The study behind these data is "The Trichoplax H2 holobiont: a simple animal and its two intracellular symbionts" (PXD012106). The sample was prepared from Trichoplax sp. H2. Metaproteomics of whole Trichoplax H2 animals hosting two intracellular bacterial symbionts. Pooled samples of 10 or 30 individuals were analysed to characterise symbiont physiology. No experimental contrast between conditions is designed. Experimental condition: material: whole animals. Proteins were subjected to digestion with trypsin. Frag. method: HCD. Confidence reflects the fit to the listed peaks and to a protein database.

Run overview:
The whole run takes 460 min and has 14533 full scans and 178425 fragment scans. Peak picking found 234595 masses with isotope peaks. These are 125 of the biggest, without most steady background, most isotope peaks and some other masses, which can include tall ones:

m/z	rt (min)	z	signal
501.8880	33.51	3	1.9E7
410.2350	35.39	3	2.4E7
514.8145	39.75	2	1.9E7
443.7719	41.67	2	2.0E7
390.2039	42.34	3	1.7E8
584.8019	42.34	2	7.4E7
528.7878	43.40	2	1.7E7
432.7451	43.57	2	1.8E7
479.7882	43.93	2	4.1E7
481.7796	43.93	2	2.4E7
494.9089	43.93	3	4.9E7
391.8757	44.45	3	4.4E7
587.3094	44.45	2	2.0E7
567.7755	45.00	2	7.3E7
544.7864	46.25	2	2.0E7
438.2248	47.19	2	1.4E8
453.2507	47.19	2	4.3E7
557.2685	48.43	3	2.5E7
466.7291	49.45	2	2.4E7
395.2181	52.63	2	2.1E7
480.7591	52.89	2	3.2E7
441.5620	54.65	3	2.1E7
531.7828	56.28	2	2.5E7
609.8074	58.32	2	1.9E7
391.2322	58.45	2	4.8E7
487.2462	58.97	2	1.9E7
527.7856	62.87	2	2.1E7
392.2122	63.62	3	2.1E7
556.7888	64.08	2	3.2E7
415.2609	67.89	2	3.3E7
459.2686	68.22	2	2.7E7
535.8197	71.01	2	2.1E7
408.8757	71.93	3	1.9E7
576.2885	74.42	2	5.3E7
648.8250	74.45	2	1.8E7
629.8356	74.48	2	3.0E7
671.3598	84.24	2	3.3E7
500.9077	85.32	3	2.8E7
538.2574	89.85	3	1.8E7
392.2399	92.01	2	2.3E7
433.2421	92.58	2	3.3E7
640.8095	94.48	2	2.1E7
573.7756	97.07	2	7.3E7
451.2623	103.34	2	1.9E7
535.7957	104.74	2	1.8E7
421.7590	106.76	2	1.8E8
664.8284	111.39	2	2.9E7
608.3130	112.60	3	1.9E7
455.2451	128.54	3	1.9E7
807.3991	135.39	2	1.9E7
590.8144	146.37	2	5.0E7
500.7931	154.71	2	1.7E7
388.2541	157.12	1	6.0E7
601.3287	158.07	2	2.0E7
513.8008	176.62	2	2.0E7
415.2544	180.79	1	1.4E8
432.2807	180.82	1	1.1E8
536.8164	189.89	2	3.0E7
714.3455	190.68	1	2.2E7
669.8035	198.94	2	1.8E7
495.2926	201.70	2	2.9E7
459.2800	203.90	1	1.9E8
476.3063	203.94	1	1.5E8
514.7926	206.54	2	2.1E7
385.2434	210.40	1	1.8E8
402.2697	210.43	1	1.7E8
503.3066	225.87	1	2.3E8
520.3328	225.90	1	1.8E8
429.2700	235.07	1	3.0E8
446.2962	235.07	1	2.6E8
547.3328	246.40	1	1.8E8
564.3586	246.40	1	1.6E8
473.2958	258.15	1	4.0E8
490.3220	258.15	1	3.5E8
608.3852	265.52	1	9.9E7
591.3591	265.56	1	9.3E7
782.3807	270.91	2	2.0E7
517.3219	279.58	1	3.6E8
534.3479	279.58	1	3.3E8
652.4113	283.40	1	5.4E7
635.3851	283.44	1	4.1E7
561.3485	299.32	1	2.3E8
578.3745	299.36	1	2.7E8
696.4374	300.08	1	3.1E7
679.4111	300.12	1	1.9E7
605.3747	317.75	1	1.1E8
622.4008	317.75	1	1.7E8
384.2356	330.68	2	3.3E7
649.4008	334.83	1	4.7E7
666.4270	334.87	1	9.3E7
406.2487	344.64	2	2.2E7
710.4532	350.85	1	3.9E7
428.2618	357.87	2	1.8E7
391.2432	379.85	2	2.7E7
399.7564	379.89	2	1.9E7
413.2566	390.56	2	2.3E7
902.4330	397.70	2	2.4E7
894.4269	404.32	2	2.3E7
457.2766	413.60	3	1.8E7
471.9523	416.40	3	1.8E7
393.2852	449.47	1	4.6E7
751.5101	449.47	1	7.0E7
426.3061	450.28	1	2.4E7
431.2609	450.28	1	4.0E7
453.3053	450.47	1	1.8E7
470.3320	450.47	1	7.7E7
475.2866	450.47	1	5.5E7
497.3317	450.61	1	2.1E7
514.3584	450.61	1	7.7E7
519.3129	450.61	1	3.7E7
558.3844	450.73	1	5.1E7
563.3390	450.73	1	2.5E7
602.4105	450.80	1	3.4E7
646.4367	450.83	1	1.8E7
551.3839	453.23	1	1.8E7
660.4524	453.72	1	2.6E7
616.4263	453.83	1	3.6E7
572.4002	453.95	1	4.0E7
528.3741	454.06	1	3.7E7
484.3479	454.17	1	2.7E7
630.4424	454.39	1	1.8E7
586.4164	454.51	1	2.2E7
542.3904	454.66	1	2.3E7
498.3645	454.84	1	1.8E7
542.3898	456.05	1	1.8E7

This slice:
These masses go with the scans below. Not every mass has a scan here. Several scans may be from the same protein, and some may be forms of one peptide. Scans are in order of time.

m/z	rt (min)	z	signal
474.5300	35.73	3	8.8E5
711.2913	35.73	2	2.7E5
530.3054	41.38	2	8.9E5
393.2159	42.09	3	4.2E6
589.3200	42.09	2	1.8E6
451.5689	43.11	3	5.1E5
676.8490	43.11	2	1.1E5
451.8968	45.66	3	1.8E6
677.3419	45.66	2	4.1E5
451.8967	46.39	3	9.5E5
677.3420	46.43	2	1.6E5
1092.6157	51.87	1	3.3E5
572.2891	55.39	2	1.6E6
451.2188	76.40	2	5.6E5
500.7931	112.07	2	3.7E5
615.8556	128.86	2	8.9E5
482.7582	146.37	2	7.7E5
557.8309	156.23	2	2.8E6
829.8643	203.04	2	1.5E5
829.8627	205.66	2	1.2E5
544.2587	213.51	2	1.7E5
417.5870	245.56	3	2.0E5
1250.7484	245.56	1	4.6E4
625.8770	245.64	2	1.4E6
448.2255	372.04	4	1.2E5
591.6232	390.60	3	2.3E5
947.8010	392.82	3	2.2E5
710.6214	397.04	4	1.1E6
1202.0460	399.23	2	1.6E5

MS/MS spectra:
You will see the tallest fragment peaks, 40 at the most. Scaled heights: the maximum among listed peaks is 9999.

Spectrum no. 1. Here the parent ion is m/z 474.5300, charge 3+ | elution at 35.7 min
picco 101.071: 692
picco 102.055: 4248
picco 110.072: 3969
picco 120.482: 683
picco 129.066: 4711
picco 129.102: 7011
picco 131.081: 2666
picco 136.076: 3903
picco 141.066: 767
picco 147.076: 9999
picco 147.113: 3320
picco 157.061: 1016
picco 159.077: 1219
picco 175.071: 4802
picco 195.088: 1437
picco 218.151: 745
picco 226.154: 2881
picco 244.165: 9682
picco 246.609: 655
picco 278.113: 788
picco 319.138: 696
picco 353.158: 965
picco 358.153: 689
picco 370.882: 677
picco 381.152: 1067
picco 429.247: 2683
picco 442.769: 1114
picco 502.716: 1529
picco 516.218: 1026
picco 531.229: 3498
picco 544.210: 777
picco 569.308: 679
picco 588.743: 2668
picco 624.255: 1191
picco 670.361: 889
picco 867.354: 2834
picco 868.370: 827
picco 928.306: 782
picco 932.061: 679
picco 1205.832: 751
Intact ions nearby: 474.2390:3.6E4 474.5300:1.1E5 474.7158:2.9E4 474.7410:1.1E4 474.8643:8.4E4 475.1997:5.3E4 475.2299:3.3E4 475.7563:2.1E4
Peak annotations:
Imm-H	110.072
y1-H2O	129.102
int. SA-CO	131.081
Imm-Y	136.076
int. SA-H2O	141.066
a2	147.076
y1	147.113
b2-H2O	157.061
int. SA	159.077
b2	175.071
int. GH	195.088
y2-H2O	226.154
y2	244.165
b6²⁺	278.113
int. GHY	358.153
int. ADGH	381.152
y4	429.247
y8²⁺	502.716
y9²⁺	531.229
y10²⁺	588.743
y11²⁺	624.255
y7	867.354
Candidate: SSADGHYC[+57.0215]DANPK
How sure: firm

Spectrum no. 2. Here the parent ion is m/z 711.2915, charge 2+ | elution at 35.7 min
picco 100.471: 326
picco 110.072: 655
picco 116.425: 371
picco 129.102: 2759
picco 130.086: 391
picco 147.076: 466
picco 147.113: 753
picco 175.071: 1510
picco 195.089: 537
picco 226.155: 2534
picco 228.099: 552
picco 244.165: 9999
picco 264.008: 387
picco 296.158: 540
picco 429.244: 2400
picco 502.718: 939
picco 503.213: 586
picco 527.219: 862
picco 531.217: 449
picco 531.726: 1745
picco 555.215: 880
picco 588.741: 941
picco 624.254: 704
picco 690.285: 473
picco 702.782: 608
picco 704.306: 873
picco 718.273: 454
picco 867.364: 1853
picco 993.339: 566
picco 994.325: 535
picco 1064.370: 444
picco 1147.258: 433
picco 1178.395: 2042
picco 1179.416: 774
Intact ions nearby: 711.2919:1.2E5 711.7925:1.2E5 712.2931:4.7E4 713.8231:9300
Same neutral mass as scan 1, at another charge and at about the same time. Shared peaks include that scan's y1, y2, y4, y7, y8²⁺, y9²⁺, y10²⁺ and y11²⁺.
Peak annotations:
Imm-H	110.072
y1-H2O	129.102
y1-NH3	130.086
a2	147.076
y1	147.113
b2	175.071
int. GH	195.089
y2-H2O	226.155
b3-H2O	228.099
y2	244.165
y4	429.244
y8²⁺	502.718
a6	527.219
y9²⁺	531.217
b6	555.215
y10²⁺	588.741
y11²⁺	624.254
a7	690.285
precursor-NH3²⁺	702.782
y6	704.306
b7	718.273
y7	867.364
b9	993.339
b10	1064.370
b11	1178.395
Candidate: SSADGHYC[+57.0215]DANPK
How sure: firm

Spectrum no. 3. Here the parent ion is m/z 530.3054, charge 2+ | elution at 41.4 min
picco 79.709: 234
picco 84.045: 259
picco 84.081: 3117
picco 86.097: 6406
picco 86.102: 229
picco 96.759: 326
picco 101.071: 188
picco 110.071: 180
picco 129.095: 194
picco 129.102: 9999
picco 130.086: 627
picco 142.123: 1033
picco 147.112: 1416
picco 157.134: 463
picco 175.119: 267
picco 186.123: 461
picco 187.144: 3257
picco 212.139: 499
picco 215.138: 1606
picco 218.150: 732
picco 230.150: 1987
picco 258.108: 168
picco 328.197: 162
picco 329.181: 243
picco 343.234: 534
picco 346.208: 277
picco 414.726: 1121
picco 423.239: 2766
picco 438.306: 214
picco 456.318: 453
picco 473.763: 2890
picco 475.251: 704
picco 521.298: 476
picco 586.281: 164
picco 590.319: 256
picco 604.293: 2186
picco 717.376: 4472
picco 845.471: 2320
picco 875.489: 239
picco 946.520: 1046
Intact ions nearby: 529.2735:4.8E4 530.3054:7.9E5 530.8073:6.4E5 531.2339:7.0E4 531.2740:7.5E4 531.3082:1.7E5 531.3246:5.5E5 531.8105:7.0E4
Peak annotations:
Imm-E-H2O	84.045
Imm-K-NH3	84.081
Imm-L/I	86.097
Imm-Q	101.071
y1-H2O	129.102
y1-NH3	130.086
y1	147.112
a2	187.144
int. TK-H2O	212.139
b2	215.138
y2	218.150
int. TK	230.150
int. EQ	258.108
y3-H2O	328.197
y3-NH3	329.181
b3	343.234
y3	346.208
y7-NH3²⁺	414.726
y7²⁺	423.239
b4-H2O	438.306
b4	456.318
y8²⁺	473.763
y4	475.251
precursor-H2O²⁺	521.298
y5-H2O	586.281
y5	604.293
y6	717.376
y7	845.471
y8	946.520
Candidate: ITKLEEQAK
How sure: firm

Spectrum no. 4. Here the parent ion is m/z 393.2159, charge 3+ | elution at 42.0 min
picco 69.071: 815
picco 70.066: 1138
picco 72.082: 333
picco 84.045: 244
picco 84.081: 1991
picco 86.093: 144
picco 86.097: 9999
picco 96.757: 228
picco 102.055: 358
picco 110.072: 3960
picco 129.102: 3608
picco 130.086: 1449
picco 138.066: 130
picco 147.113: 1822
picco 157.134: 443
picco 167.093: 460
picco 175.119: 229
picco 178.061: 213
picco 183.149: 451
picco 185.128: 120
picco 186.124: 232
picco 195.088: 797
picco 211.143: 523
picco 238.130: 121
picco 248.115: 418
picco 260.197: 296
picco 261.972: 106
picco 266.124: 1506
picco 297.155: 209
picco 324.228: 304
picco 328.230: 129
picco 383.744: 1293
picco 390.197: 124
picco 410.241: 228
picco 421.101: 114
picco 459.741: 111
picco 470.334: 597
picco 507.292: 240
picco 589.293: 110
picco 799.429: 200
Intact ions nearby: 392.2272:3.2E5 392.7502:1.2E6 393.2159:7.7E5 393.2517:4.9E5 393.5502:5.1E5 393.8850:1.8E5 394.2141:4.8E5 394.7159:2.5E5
Peak annotations:
Imm-P	70.066
Imm-E-H2O	84.045
Imm-K-NH3	84.081
Imm-L/I	86.097
Imm-E	102.055
Imm-H	110.072
y1-H2O	129.102
y1-NH3	130.086
y1	147.113
a2	157.134
int. GH-CO	167.093
int. PL-CO	183.149
b2	185.128
int. GH	195.088
int. PL	211.143
int. AGH	266.124
y3	390.197
int. PLAQ	410.241
y8-H2O²⁺	459.741
y5	589.293
y7	799.429
Candidate: IAGHPLAQNEK
How sure: firm

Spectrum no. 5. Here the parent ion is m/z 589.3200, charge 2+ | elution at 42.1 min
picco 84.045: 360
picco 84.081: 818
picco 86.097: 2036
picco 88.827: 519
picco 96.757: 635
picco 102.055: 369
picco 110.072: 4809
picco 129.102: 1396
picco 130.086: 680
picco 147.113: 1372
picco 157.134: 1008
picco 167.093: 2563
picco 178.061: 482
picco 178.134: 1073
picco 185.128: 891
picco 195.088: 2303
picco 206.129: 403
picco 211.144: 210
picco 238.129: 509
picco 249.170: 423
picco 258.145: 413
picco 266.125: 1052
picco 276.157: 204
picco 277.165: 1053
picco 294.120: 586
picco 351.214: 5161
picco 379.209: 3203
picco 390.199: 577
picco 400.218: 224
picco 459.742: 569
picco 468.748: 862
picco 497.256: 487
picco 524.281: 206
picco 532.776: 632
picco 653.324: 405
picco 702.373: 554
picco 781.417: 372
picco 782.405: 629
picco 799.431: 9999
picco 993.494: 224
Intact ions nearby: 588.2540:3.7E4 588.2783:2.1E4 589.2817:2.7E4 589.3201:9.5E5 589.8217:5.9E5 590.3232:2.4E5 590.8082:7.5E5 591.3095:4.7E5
Same neutral mass as scan 4, in a different charge state and at about the same time. Recurring here: scan 4's b2, y1, y3 and y7.
Peak annotations:
Imm-E-H2O	84.045
Imm-K-NH3	84.081
Imm-L/I	86.097
Imm-E	102.055
Imm-H	110.072
y1-H2O	129.102
y1-NH3	130.086
y1	147.113
a2	157.134
int. GH-CO	167.093
b2	185.128
int. GH	195.088
int. PL	211.144
y2-H2O	258.145
int. AGH	266.125
y2	276.157
a4	351.214
b4	379.209
y3	390.199
y7²⁺	400.218
y8-H2O²⁺	459.742
y8²⁺	468.748
y9²⁺	497.256
int. PLAQN	524.281
y10²⁺	532.776
int. PLAQNE	653.324
y6	702.373
y7-H2O	781.417
y7-NH3	782.405
y7	799.431
y9	993.494
Candidate: IAGHPLAQNEK
How sure: firm

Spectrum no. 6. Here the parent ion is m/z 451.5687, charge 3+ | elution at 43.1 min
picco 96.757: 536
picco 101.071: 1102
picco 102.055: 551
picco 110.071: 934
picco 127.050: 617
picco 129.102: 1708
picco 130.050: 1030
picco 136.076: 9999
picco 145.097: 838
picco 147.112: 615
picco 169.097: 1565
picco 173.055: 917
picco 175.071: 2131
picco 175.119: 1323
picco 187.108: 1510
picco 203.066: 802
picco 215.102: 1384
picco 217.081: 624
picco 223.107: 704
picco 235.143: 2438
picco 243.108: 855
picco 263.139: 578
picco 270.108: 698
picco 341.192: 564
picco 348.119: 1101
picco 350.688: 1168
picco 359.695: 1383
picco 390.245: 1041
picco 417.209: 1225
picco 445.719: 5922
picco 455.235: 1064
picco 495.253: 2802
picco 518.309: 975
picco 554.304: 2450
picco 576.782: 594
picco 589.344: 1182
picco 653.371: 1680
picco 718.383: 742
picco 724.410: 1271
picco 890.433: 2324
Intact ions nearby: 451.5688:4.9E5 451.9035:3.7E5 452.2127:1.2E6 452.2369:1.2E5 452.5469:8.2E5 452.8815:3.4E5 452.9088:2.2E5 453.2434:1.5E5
Peak annotations:
Imm-Q	101.071
Imm-H	110.071
y1-H2O	129.102
y1	147.112
a2	187.108
b2	215.102
y3	341.192
y4	455.235
y5	554.304
y6	653.371
y7	724.410
Candidate: VDTANQAVVNGHK
How sure: firm

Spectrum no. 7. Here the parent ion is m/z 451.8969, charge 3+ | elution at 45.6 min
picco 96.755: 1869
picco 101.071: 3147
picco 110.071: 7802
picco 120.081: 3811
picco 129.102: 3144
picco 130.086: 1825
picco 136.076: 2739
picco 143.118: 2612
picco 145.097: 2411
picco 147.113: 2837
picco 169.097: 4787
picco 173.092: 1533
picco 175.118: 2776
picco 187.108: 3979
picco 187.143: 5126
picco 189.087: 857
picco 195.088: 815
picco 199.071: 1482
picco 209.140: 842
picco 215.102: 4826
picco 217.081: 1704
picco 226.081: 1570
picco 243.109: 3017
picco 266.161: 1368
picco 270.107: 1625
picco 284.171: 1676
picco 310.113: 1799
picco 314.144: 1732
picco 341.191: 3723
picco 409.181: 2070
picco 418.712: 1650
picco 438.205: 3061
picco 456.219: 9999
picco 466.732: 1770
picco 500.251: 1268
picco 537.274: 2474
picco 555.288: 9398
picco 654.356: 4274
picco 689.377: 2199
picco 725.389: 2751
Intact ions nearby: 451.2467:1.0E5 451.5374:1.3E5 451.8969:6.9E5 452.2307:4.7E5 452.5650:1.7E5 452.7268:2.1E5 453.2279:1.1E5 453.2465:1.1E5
Compared with scan 6, this peptide measures about 0.98 Da heavier. The peaks in common include that scan's b2, y1 and y3. Shifted by that mass: scan 6's y4 to 456.219, y5 to 555.288, y6 to 654.356, y7 to 725.389.
Peak annotations:
Imm-Q	101.071
Imm-H	110.071
y1-H2O	129.102
y1-NH3	130.086
int. TA-CO	145.097
y1	147.113
int. TA	173.092
a2	187.108
int. DT-CO	189.087
int. GH	195.088
int. DT-H2O	199.071
b2	215.102
int. DT	217.081
int. NQ	243.109
y2-H2O	266.161
y2	284.171
int. N[+0.9840]GH	310.113
int. ANQ	314.144
y3	341.191
int. VN[+0.9840]GH	409.181
y8-NH3²⁺	418.712
y4	456.219
y5	555.288
y6	654.356
y7	725.389
Candidate: VDTANQAVVN[+0.9840]GHK
How sure: firm

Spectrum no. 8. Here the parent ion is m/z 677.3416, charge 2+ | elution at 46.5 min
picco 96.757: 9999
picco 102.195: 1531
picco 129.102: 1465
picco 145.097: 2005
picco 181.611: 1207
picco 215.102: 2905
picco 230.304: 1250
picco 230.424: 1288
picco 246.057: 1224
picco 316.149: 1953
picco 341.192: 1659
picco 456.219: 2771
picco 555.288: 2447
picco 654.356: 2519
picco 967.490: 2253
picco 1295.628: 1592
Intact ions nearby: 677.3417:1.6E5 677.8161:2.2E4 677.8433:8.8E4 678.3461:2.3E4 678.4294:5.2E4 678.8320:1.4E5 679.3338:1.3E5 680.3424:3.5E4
Same neutral mass as scan 7, at another charge. The peaks in common include that scan's b2, y3, y4, y5 and y6.
Peak annotations:
y1-H2O	129.102
b2	215.102
b3	316.149
y3	341.192
y4	456.219
y5	555.288
y6	654.356
y9	967.490
Candidate: VDTANQAVVN[+0.9840]GHK
How sure: firm

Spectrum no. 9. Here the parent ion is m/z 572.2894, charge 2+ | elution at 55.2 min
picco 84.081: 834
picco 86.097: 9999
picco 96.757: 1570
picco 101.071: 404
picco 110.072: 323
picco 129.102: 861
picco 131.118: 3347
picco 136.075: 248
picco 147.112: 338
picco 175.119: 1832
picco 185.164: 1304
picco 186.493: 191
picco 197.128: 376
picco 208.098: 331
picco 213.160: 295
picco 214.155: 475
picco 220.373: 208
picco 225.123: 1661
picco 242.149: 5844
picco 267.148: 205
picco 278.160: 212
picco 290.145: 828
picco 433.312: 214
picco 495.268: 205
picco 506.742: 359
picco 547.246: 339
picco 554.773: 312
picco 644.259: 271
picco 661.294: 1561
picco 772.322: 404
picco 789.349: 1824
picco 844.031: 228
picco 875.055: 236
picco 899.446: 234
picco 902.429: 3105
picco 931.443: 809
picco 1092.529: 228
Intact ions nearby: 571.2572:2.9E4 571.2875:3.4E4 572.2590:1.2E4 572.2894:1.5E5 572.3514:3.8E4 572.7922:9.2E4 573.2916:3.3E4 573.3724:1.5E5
Peak annotations:
Imm-L/I	86.097
Imm-Q	101.071
y1	175.119
a2	214.155
b2-NH3	225.123
b2	242.149
y2	290.145
y8-H2O²⁺	506.742
y4	547.246
y5-NH3	644.259
y5	661.294
y6-NH3	772.322
y6	789.349
y7	902.429
Candidate: LQIQNQEDR
How sure: firm

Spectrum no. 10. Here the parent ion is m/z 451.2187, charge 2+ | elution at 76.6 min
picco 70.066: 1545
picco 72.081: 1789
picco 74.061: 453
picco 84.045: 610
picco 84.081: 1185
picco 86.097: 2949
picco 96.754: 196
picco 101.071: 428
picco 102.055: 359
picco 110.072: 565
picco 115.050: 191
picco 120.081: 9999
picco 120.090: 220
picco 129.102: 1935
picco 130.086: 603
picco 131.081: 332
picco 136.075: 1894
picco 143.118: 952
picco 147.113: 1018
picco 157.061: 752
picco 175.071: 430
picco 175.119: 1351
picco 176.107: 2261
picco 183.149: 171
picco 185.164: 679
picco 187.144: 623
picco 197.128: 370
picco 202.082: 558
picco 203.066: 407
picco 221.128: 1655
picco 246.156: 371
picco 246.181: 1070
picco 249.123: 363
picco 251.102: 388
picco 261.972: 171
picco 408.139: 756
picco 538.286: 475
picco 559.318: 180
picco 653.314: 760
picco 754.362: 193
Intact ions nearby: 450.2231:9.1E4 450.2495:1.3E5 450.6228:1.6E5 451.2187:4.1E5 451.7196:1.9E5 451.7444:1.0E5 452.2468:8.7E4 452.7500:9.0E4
Peak annotations:
Imm-V	72.081
Imm-T	74.061
Imm-E-H2O	84.045
Imm-K-NH3	84.081
Imm-E	102.055
Imm-F	120.081
y1-H2O	129.102
y1-NH3	130.086
Imm-Y	136.075
y1	147.113
a2	221.128
y2	246.181
b2	249.123
int. DYE	408.139
y4	538.286
y5	653.314
y6	754.362
Candidate: FTDYEVK
How sure: firm

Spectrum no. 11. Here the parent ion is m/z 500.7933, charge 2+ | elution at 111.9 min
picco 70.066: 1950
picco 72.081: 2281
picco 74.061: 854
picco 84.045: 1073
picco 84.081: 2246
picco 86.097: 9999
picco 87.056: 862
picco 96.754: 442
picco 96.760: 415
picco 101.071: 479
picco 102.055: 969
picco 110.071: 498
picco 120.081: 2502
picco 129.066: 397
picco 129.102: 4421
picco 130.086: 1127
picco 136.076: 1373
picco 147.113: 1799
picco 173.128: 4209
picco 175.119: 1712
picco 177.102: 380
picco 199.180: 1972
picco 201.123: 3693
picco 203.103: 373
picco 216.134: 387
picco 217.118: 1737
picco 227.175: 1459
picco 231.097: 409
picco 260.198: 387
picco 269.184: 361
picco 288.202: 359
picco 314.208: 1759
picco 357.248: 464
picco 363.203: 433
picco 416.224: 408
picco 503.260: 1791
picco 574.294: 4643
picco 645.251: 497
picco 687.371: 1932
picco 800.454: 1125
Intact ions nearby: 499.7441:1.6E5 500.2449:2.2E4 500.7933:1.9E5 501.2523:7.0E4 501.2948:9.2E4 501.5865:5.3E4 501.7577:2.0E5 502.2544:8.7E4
Peak annotations:
Imm-P	70.066
Imm-L/I	86.097
a2	173.128
y1	175.119
int. II-CO	199.180
b2	201.123
int. II	227.175
b3	314.208
y4	416.224
y5	503.260
y6	574.294
y7	687.371
y8	800.454
Candidate: SIILASGSPR
How sure: firm

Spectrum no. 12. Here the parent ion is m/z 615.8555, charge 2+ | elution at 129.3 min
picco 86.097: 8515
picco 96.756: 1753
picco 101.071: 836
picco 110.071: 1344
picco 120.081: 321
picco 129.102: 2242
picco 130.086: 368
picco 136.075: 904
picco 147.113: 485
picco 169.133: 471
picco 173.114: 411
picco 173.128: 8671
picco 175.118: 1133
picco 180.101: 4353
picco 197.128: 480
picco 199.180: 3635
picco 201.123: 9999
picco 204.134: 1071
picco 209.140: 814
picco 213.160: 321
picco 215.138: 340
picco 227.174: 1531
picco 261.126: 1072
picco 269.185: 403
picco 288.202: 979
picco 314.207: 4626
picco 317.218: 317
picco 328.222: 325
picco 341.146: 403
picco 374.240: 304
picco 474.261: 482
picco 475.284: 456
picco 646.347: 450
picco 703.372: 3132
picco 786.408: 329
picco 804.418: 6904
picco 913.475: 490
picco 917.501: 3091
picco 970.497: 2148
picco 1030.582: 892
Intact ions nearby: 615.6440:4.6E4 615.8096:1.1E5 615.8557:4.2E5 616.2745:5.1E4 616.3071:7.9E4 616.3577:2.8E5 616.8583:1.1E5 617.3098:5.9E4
Peak annotations: none made
Candidate: unidentified

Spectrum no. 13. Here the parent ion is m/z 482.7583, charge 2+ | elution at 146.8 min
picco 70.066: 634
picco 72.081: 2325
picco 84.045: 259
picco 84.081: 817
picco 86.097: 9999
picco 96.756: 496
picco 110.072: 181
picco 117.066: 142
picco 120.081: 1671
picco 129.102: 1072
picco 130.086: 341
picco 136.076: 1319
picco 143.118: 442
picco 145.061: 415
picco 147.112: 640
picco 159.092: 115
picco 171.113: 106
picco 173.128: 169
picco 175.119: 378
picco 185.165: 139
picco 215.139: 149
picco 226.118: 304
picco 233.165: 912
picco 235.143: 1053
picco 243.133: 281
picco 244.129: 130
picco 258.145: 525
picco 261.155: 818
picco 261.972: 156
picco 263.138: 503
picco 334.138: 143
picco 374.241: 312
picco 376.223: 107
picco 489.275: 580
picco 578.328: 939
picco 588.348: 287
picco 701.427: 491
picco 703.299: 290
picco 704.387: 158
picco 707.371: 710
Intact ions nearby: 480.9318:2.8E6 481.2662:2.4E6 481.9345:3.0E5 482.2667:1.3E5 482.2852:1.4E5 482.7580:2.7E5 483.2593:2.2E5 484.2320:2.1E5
Peak annotations:
Imm-E-H2O	84.045
Imm-K-NH3	84.081
Imm-L/I	86.097
a2	117.066
Imm-F	120.081
y1-H2O	129.102
y1-NH3	130.086
int. GL-CO	143.118
b2	145.061
y1	147.112
int. GL	171.113
int. LE-CO	215.139
int. LE	243.133
y2-NH3	244.129
b3	258.145
y2	261.155
int. EGF	334.138
y3	374.241
y5	578.328
y6	707.371
Candidate: SGLEGFINK
How sure: firm

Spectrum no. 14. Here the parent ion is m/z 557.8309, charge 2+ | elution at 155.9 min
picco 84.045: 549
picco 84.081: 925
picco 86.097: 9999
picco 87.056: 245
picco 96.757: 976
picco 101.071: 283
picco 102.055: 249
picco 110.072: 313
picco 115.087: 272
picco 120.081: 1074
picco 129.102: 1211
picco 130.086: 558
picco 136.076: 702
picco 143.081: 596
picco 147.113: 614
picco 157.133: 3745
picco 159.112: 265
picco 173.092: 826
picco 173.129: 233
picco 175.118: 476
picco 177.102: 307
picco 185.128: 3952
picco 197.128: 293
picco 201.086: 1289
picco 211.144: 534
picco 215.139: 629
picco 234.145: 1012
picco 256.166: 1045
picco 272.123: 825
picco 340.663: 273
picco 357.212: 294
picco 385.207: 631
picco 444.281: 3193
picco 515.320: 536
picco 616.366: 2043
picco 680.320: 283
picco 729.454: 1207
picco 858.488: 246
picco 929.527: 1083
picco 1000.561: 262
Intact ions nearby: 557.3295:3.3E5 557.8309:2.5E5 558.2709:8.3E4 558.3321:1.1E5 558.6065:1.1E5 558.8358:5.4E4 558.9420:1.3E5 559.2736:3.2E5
Peak annotations:
Imm-E-H2O	84.045
Imm-K-NH3	84.081
Imm-L/I	86.097
Imm-E	102.055
int. AA-CO	115.087
y1-H2O	129.102
y1-NH3	130.086
int. AA	143.081
y1	147.113
a2	157.133
int. TA	173.092
b2	185.128
int. IT-H2O	197.128
int. AE	201.086
int. PL	211.144
int. IT	215.139
y2	234.145
b3	256.166
int. AAE	272.123
a4	357.212
b4	385.207
y4	444.281
y5	515.320
y6	616.366
y7	729.454
y8	858.488
y9	929.527
y10	1000.561
Candidate: IAAEITAPLSK via the M+1 peak
How sure: good

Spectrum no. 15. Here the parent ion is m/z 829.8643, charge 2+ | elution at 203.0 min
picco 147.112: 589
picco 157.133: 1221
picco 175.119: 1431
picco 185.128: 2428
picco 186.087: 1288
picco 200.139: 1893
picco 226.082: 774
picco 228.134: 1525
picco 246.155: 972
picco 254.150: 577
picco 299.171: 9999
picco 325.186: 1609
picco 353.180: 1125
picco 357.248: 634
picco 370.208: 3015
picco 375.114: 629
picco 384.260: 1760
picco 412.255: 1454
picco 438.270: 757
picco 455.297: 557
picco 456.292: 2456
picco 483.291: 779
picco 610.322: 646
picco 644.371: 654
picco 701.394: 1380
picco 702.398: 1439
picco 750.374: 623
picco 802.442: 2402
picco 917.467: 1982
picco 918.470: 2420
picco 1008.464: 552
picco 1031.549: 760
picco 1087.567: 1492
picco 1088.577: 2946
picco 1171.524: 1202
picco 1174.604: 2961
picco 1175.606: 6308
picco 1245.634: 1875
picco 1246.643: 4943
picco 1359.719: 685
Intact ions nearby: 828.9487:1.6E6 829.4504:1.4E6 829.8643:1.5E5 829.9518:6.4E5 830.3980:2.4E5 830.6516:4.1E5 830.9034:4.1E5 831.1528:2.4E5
Peak annotations:
y1	175.119
b4	375.114
y6	750.374
y8	1008.464
y9	1171.524
Candidate: SDDGIYEEGFIEER
How sure: good
Further peaks fit a co-eluting peptide: IANLASGLDTGSTPIAR, 2+, precursor 828.95. Ions: b2 185.128, y2 246.155, b3 299.171, b4 412.255, y4 456.292, b5 483.291, y6 644.371, y7 701.394, y8 802.442, y9 917.467, y11 1087.567, y12 1174.604, y13 1245.634

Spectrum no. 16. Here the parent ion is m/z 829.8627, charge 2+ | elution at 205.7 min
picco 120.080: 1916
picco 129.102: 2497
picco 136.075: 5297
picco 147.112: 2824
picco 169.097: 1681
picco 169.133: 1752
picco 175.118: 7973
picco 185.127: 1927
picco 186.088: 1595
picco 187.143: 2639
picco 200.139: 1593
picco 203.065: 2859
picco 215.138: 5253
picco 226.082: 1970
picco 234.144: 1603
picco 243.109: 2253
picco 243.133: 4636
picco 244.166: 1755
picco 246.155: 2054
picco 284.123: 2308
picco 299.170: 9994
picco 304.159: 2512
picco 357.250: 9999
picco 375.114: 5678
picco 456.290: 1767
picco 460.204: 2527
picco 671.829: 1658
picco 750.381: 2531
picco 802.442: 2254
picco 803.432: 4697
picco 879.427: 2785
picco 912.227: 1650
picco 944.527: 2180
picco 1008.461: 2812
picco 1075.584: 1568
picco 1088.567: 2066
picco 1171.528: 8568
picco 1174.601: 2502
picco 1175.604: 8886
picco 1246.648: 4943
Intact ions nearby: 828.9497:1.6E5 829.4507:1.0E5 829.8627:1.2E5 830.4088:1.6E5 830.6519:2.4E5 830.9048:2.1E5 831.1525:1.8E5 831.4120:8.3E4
The same precursor as scan 15, but 3 min later. The peaks in common include scan 15's b4, y1, y6, y8 and y9.
Peak annotations:
Imm-F	120.080
Imm-Y	136.075
y1	175.118
b2	203.065
y2	304.159
b4	375.114
y6	750.381
y7	879.427
y8	1008.461
y9	1171.528
Candidate: SDDGIYEEGFIEER
How sure: firm
Further peaks fit a co-eluting peptide: IANLASGLDTGSTPIAR, 2+, precursor 828.95. Ions: b2 185.127, y2 246.155, b3 299.170, y4 456.290, y8 802.442, y12 1174.601

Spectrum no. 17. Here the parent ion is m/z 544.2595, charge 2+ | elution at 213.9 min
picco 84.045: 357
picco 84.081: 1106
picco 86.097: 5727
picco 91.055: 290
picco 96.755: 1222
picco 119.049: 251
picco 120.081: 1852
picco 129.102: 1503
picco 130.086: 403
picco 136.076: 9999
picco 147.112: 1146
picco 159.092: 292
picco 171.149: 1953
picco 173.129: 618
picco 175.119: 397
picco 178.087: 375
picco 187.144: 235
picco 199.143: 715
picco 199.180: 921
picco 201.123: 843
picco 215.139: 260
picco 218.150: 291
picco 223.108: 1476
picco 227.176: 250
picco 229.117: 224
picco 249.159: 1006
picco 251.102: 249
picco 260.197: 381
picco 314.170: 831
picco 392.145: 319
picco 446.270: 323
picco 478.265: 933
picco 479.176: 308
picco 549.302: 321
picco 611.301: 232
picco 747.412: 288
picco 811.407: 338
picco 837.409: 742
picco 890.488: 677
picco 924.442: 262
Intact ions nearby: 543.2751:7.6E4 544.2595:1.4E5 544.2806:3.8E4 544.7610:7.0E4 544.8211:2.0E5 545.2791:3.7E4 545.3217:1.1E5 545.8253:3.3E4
Peak annotations:
Imm-E-H2O	84.045
Imm-K-NH3	84.081
Imm-L/I	86.097
Imm-F	120.081
y1-H2O	129.102
y1-NH3	130.086
Imm-Y	136.076
y1	147.112
Imm-W	159.092
a2	223.108
b2	251.102
y2	260.197
int. DFE	392.145
y3	446.270
int. SDFE	479.176
y6	837.409
y7	924.442
Candidate: YSDFEWLK
How sure: firm

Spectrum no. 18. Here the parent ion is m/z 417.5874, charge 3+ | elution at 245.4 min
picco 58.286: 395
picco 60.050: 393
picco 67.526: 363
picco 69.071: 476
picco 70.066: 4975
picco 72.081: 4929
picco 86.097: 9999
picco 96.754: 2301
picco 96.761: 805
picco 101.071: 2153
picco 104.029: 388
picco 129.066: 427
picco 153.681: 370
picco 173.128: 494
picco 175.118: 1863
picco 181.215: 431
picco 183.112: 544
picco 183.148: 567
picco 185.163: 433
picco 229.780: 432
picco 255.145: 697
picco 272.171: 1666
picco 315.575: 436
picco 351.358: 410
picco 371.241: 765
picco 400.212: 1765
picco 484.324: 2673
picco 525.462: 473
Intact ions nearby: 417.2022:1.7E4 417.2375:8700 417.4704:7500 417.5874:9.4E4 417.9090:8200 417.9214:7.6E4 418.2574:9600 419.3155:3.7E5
Peak annotations:
Imm-P	70.066
Imm-V	72.081
Imm-L/I	86.097
a2	101.071
b2	129.066
y1	175.118
y2-NH3	255.145
y2	272.171
y3	371.241
y4	484.324
Candidate: GAVEPISIIVPR
How sure: good

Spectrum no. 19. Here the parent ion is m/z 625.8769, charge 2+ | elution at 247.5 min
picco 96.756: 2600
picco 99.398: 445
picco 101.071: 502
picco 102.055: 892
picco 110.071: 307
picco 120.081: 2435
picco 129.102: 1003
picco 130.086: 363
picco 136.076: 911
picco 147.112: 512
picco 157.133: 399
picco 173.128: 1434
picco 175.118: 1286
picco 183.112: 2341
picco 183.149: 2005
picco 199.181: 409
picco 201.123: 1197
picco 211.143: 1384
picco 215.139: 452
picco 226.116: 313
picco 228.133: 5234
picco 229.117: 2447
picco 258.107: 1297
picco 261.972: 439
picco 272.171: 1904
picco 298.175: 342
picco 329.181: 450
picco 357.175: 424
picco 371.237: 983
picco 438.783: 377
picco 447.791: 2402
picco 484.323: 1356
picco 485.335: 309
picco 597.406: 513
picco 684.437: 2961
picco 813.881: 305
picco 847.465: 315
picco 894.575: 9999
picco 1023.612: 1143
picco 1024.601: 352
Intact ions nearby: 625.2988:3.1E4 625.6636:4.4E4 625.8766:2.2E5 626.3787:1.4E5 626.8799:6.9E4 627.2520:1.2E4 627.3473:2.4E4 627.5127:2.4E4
The same neutral mass as scan 18, at another charge, but 2 min later. The peaks in common include that scan's y1, y2, y3 and y4.
Peak annotations:
a2	101.071
Imm-E	102.055
int. IS-CO	173.128
y1	175.118
int. IS-H2O	183.112
int. PI-CO	183.149
int. IS	201.123
int. PI	211.143
b3	228.133
int. VE	229.117
y2	272.171
int. PIS	298.175
a4	329.181
b4	357.175
y3	371.237
y8-H2O²⁺	438.783
y8²⁺	447.791
y4	484.323
y5	597.406
y6	684.437
y8	894.575
y9	1023.612
Candidate: GAVEPISIIVPR
How sure: firm

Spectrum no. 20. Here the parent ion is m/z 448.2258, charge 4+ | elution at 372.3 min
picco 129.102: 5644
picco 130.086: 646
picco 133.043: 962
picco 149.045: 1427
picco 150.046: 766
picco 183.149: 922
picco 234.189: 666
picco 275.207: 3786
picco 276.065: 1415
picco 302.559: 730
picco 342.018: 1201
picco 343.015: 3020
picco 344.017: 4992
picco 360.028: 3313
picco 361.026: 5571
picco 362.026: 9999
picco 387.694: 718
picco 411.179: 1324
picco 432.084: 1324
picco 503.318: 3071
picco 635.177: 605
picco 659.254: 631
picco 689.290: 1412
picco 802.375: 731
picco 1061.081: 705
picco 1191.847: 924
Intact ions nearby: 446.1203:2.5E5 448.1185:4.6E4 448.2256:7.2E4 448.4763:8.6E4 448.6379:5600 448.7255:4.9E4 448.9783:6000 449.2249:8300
Peak annotations:
y1-H2O	129.102
y1-NH3	130.086
a1	133.043
y2	275.207
b3	411.179
y4	503.318
b5	689.290
b6	802.375
Candidate: C[+57.0215]LHMFLC[+57.0215]DPILDKK
How sure: good

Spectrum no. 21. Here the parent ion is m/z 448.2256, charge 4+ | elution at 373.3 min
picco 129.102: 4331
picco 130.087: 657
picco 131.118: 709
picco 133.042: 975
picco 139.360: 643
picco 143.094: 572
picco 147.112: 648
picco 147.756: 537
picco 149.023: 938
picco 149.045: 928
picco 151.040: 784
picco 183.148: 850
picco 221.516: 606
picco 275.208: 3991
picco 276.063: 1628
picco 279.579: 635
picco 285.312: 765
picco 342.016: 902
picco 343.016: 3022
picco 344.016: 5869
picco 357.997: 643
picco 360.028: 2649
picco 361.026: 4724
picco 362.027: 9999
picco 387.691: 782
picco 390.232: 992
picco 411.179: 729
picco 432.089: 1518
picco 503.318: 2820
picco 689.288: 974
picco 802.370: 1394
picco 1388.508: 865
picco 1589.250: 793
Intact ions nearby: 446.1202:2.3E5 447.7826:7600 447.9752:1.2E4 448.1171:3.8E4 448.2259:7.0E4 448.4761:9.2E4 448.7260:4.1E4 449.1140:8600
Same precursor as scan 20. The peaks in common include that scan's b3, b5, b6, y2 and y4.
Peak annotations:
y1-H2O	129.102
y1-NH3	130.087
a1	133.042
y1	147.112
y2	275.208
y3	390.232
b3	411.179
y4	503.318
b5	689.288
b6	802.370
Candidate: C[+57.0215]LHMFLC[+57.0215]DPILDKK
How sure: firm

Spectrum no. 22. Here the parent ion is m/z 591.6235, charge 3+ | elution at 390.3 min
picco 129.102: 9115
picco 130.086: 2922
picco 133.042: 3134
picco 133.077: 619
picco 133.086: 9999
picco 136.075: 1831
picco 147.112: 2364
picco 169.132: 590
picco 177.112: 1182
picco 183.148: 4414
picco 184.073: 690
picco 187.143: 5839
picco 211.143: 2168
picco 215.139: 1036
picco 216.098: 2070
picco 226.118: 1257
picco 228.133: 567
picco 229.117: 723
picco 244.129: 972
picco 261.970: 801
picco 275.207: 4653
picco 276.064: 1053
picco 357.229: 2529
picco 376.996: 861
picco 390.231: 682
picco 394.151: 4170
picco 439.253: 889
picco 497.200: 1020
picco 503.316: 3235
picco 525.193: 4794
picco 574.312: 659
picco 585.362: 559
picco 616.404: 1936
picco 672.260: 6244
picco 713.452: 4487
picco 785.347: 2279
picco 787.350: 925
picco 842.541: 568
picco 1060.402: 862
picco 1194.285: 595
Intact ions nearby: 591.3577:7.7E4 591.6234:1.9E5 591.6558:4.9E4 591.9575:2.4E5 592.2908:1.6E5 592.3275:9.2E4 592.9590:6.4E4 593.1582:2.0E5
Compared with scan 21, this peptide measures about 17.02 Da lighter. Shared peaks include scan 21's y1, y2, y3 and y4. Moved by the same mass: that scan's b3 to 394.151, b5 to 672.260, b6 to 785.347.
Peak annotations:
y1-H2O	129.102
y1-NH3	130.086
Imm-C(cam)	133.042
y1	147.112
int. PI-CO	183.148
int. PI	211.143
int. LD	229.117
int. DK	244.129
y2	275.207
int. C[+57.0215]D	276.064
y6²⁺	357.229
y3	390.231
b3	394.151
int. DPIL	439.253
a4	497.200
y4	503.316
b4	525.193
y5	616.404
b5	672.260
y6	713.452
b6	785.347
b8	1060.402
Candidate: C[+39.9949]LHMFLC[+57.0215]DPILDKK
How sure: fair

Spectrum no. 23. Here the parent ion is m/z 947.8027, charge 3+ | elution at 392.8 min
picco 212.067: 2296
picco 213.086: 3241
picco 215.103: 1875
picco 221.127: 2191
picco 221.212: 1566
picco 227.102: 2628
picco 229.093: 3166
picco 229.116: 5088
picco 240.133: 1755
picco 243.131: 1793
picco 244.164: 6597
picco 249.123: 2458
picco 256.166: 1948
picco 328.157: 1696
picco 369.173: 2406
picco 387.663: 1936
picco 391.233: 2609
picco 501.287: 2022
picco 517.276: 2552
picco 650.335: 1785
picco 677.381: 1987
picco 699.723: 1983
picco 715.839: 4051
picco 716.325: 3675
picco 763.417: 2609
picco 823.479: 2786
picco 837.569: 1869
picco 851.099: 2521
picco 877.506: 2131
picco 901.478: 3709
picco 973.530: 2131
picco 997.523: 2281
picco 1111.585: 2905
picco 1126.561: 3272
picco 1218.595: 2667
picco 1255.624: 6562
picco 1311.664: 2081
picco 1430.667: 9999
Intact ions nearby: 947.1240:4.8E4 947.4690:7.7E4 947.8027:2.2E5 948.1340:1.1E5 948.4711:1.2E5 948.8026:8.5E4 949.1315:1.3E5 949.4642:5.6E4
Peak annotations:
b2	229.116
y2	244.164
y3	391.233
y7	823.479
y9	997.523
y10	1126.561
y11	1255.624
Candidate: IDTFDEKDNPQGLLEESSFATLFPK
How sure: good

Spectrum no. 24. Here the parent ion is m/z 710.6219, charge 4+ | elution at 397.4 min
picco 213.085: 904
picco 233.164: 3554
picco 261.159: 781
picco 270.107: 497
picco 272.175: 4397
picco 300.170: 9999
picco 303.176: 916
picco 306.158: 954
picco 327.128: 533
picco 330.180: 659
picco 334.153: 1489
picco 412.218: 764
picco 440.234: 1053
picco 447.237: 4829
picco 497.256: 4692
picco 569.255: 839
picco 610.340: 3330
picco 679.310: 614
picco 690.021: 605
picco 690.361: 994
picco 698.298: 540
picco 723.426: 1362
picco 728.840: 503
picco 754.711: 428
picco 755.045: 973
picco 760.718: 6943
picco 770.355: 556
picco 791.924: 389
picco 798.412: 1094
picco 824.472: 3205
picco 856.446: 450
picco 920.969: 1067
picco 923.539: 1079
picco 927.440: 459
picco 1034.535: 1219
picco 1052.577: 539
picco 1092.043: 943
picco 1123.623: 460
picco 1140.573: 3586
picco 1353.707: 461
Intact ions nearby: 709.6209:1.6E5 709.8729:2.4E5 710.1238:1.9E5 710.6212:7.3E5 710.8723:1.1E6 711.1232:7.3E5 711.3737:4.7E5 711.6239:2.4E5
Peak annotations:
int. PD	213.085
int. FI-CO	233.164
int. FI	261.159
int. PDG	270.107
a2	272.175
b2	300.170
y2	303.176
int. WF-CO	306.158
int. PDGG	327.128
int. WF	334.153
y3	440.234
b3	447.237
y4	497.256
int. PDGGLE	569.255
y5	610.340
y19³⁺	690.021
y19³⁺ iso1	690.361
y6	723.426
y21³⁺	760.718
y14²⁺	791.924
y22³⁺	798.412
y7	824.472
y15²⁺	856.446
y16²⁺	920.969
y8	923.539
y19²⁺	1034.535
y9	1052.577
y20²⁺	1092.043
y10	1123.623
y21²⁺	1140.573
y12	1353.707
Candidate: IWFIPDGGLEETKTEAEVTLLGHQR
How sure: firm

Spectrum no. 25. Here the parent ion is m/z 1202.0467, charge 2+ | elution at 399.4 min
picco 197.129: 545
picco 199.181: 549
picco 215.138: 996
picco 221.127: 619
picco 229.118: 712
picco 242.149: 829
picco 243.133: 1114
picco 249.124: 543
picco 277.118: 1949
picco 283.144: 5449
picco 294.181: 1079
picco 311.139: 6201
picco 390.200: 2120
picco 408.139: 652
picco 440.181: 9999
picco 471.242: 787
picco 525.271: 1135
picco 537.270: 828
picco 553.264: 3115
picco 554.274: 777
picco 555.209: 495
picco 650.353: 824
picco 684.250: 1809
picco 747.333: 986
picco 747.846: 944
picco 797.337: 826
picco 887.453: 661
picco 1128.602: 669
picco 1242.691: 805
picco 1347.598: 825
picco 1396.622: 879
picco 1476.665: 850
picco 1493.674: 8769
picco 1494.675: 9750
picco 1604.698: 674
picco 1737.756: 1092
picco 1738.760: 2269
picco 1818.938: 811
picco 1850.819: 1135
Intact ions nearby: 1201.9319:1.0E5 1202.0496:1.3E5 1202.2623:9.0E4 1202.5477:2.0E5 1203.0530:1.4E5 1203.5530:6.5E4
Peak annotations:
int. EI-CO	215.138
int. ID	229.118
int. EI	243.133
int. FE-CO	249.124
int. FE	277.118
a2	283.144
y2	294.181
b2	311.139
int. FEI	390.200
b3	440.181
int. EIID	471.242
a4	525.271
y4	537.270
b4	553.264
y5	650.353
y11²⁺	747.333
y10	1396.622
y11	1493.674
y11 iso1	1494.675
y12-H2O	1604.698
y13	1737.756
y13 iso1	1738.760
y14	1850.819
Candidate: YFEIIDEPPYC[+57.0215]YYLNEFK
How sure: firm

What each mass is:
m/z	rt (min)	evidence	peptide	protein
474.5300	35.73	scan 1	SSADGHYC[+57.0215]DANPK	Coronin (B3S666)
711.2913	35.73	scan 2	SSADGHYC[+57.0215]DANPK	Coronin (B3S666)
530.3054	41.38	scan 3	ITKLEEQAK	Coronin (B3S666)
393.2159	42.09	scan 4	IAGHPLAQNEK	Sorting nexin-3 (B3S9L6)
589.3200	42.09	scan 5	IAGHPLAQNEK	Sorting nexin-3 (B3S9L6)
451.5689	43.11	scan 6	VDTANQAVVNGHK	Coronin (B3S666)
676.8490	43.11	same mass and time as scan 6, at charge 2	VDTANQAVVNGHK	Coronin (B3S666)
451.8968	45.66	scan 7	VDTANQAVVN[+0.9840]GHK	Coronin (B3S666)
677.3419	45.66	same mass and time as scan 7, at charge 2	VDTANQAVVN[+0.9840]GHK	Coronin (B3S666)
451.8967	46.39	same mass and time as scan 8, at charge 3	VDTANQAVVN[+0.9840]GHK	Coronin (B3S666)
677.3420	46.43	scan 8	VDTANQAVVN[+0.9840]GHK	Coronin (B3S666)
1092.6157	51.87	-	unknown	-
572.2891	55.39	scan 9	LQIQNQEDR	Coronin (B3S666)
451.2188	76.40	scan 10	FTDYEVK	Sorting nexin-3 (B3S9L6)
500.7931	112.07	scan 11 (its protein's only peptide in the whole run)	SIILASGSPR	Uncharacterized protein (B3S0L9) (rests on one peptide)
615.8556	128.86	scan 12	unknown	-
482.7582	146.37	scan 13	SGLEGFINK	Sorting nexin-3 (B3S9L6)
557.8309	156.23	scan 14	IAAEITAPLSK via the M+1 peak	Band 7 domain-containing protein (B3S497)
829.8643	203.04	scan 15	SDDGIYEEGFIEER	Sorting nexin-3 (B3S9L6)
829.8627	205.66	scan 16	SDDGIYEEGFIEER	Sorting nexin-3 (B3S9L6)
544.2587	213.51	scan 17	YSDFEWLK	Sorting nexin-3 (B3S9L6)
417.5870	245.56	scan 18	GAVEPISIIVPR	Coronin (B3S666)
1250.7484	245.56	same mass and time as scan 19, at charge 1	GAVEPISIIVPR	Coronin (B3S666)
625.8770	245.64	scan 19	GAVEPISIIVPR	Coronin (B3S666)
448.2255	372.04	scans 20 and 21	C[+57.0215]LHMFLC[+57.0215]DPILDKK	Sorting nexin-3 (B3S9L6)
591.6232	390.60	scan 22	C[+39.9949]LHMFLC[+57.0215]DPILDKK (uncertain)	Sorting nexin-3 (B3S9L6), if the peptide is right
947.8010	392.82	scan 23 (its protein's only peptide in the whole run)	IDTFDEKDNPQGLLEESSFATLFPK	KRR1 small subunit processome component (B3RLB7) (rests on one peptide)
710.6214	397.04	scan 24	IWFIPDGGLEETKTEAEVTLLGHQR	Coronin (B3S666)
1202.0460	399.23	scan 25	YFEIIDEPPYC[+57.0215]YYLNEFK	Coronin (B3S666)

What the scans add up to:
- Scans 1, 2, 3, 6, 7, 8, 9, 18, 19, 24 and 25: 7 peptides of Coronin (TRIADDRAFT_36434, B3S666, Trichoplax adhaerens). These scans cover residues 32-44, 69-81, 108-132, 292-309, 342-353 and 454-471 of its 477 residues.
- Scans 4, 5, 10, 13, 15, 16, 17, 20 and 21: 6 peptides of Sorting nexin-3 (TRIADDRAFT_38343, B3S9L6, Trichoplax adhaerens). These scans cover residues 50-56, 75-82, 109-122 and 124-157 of its 164 residues. Scan 22 may belong here too.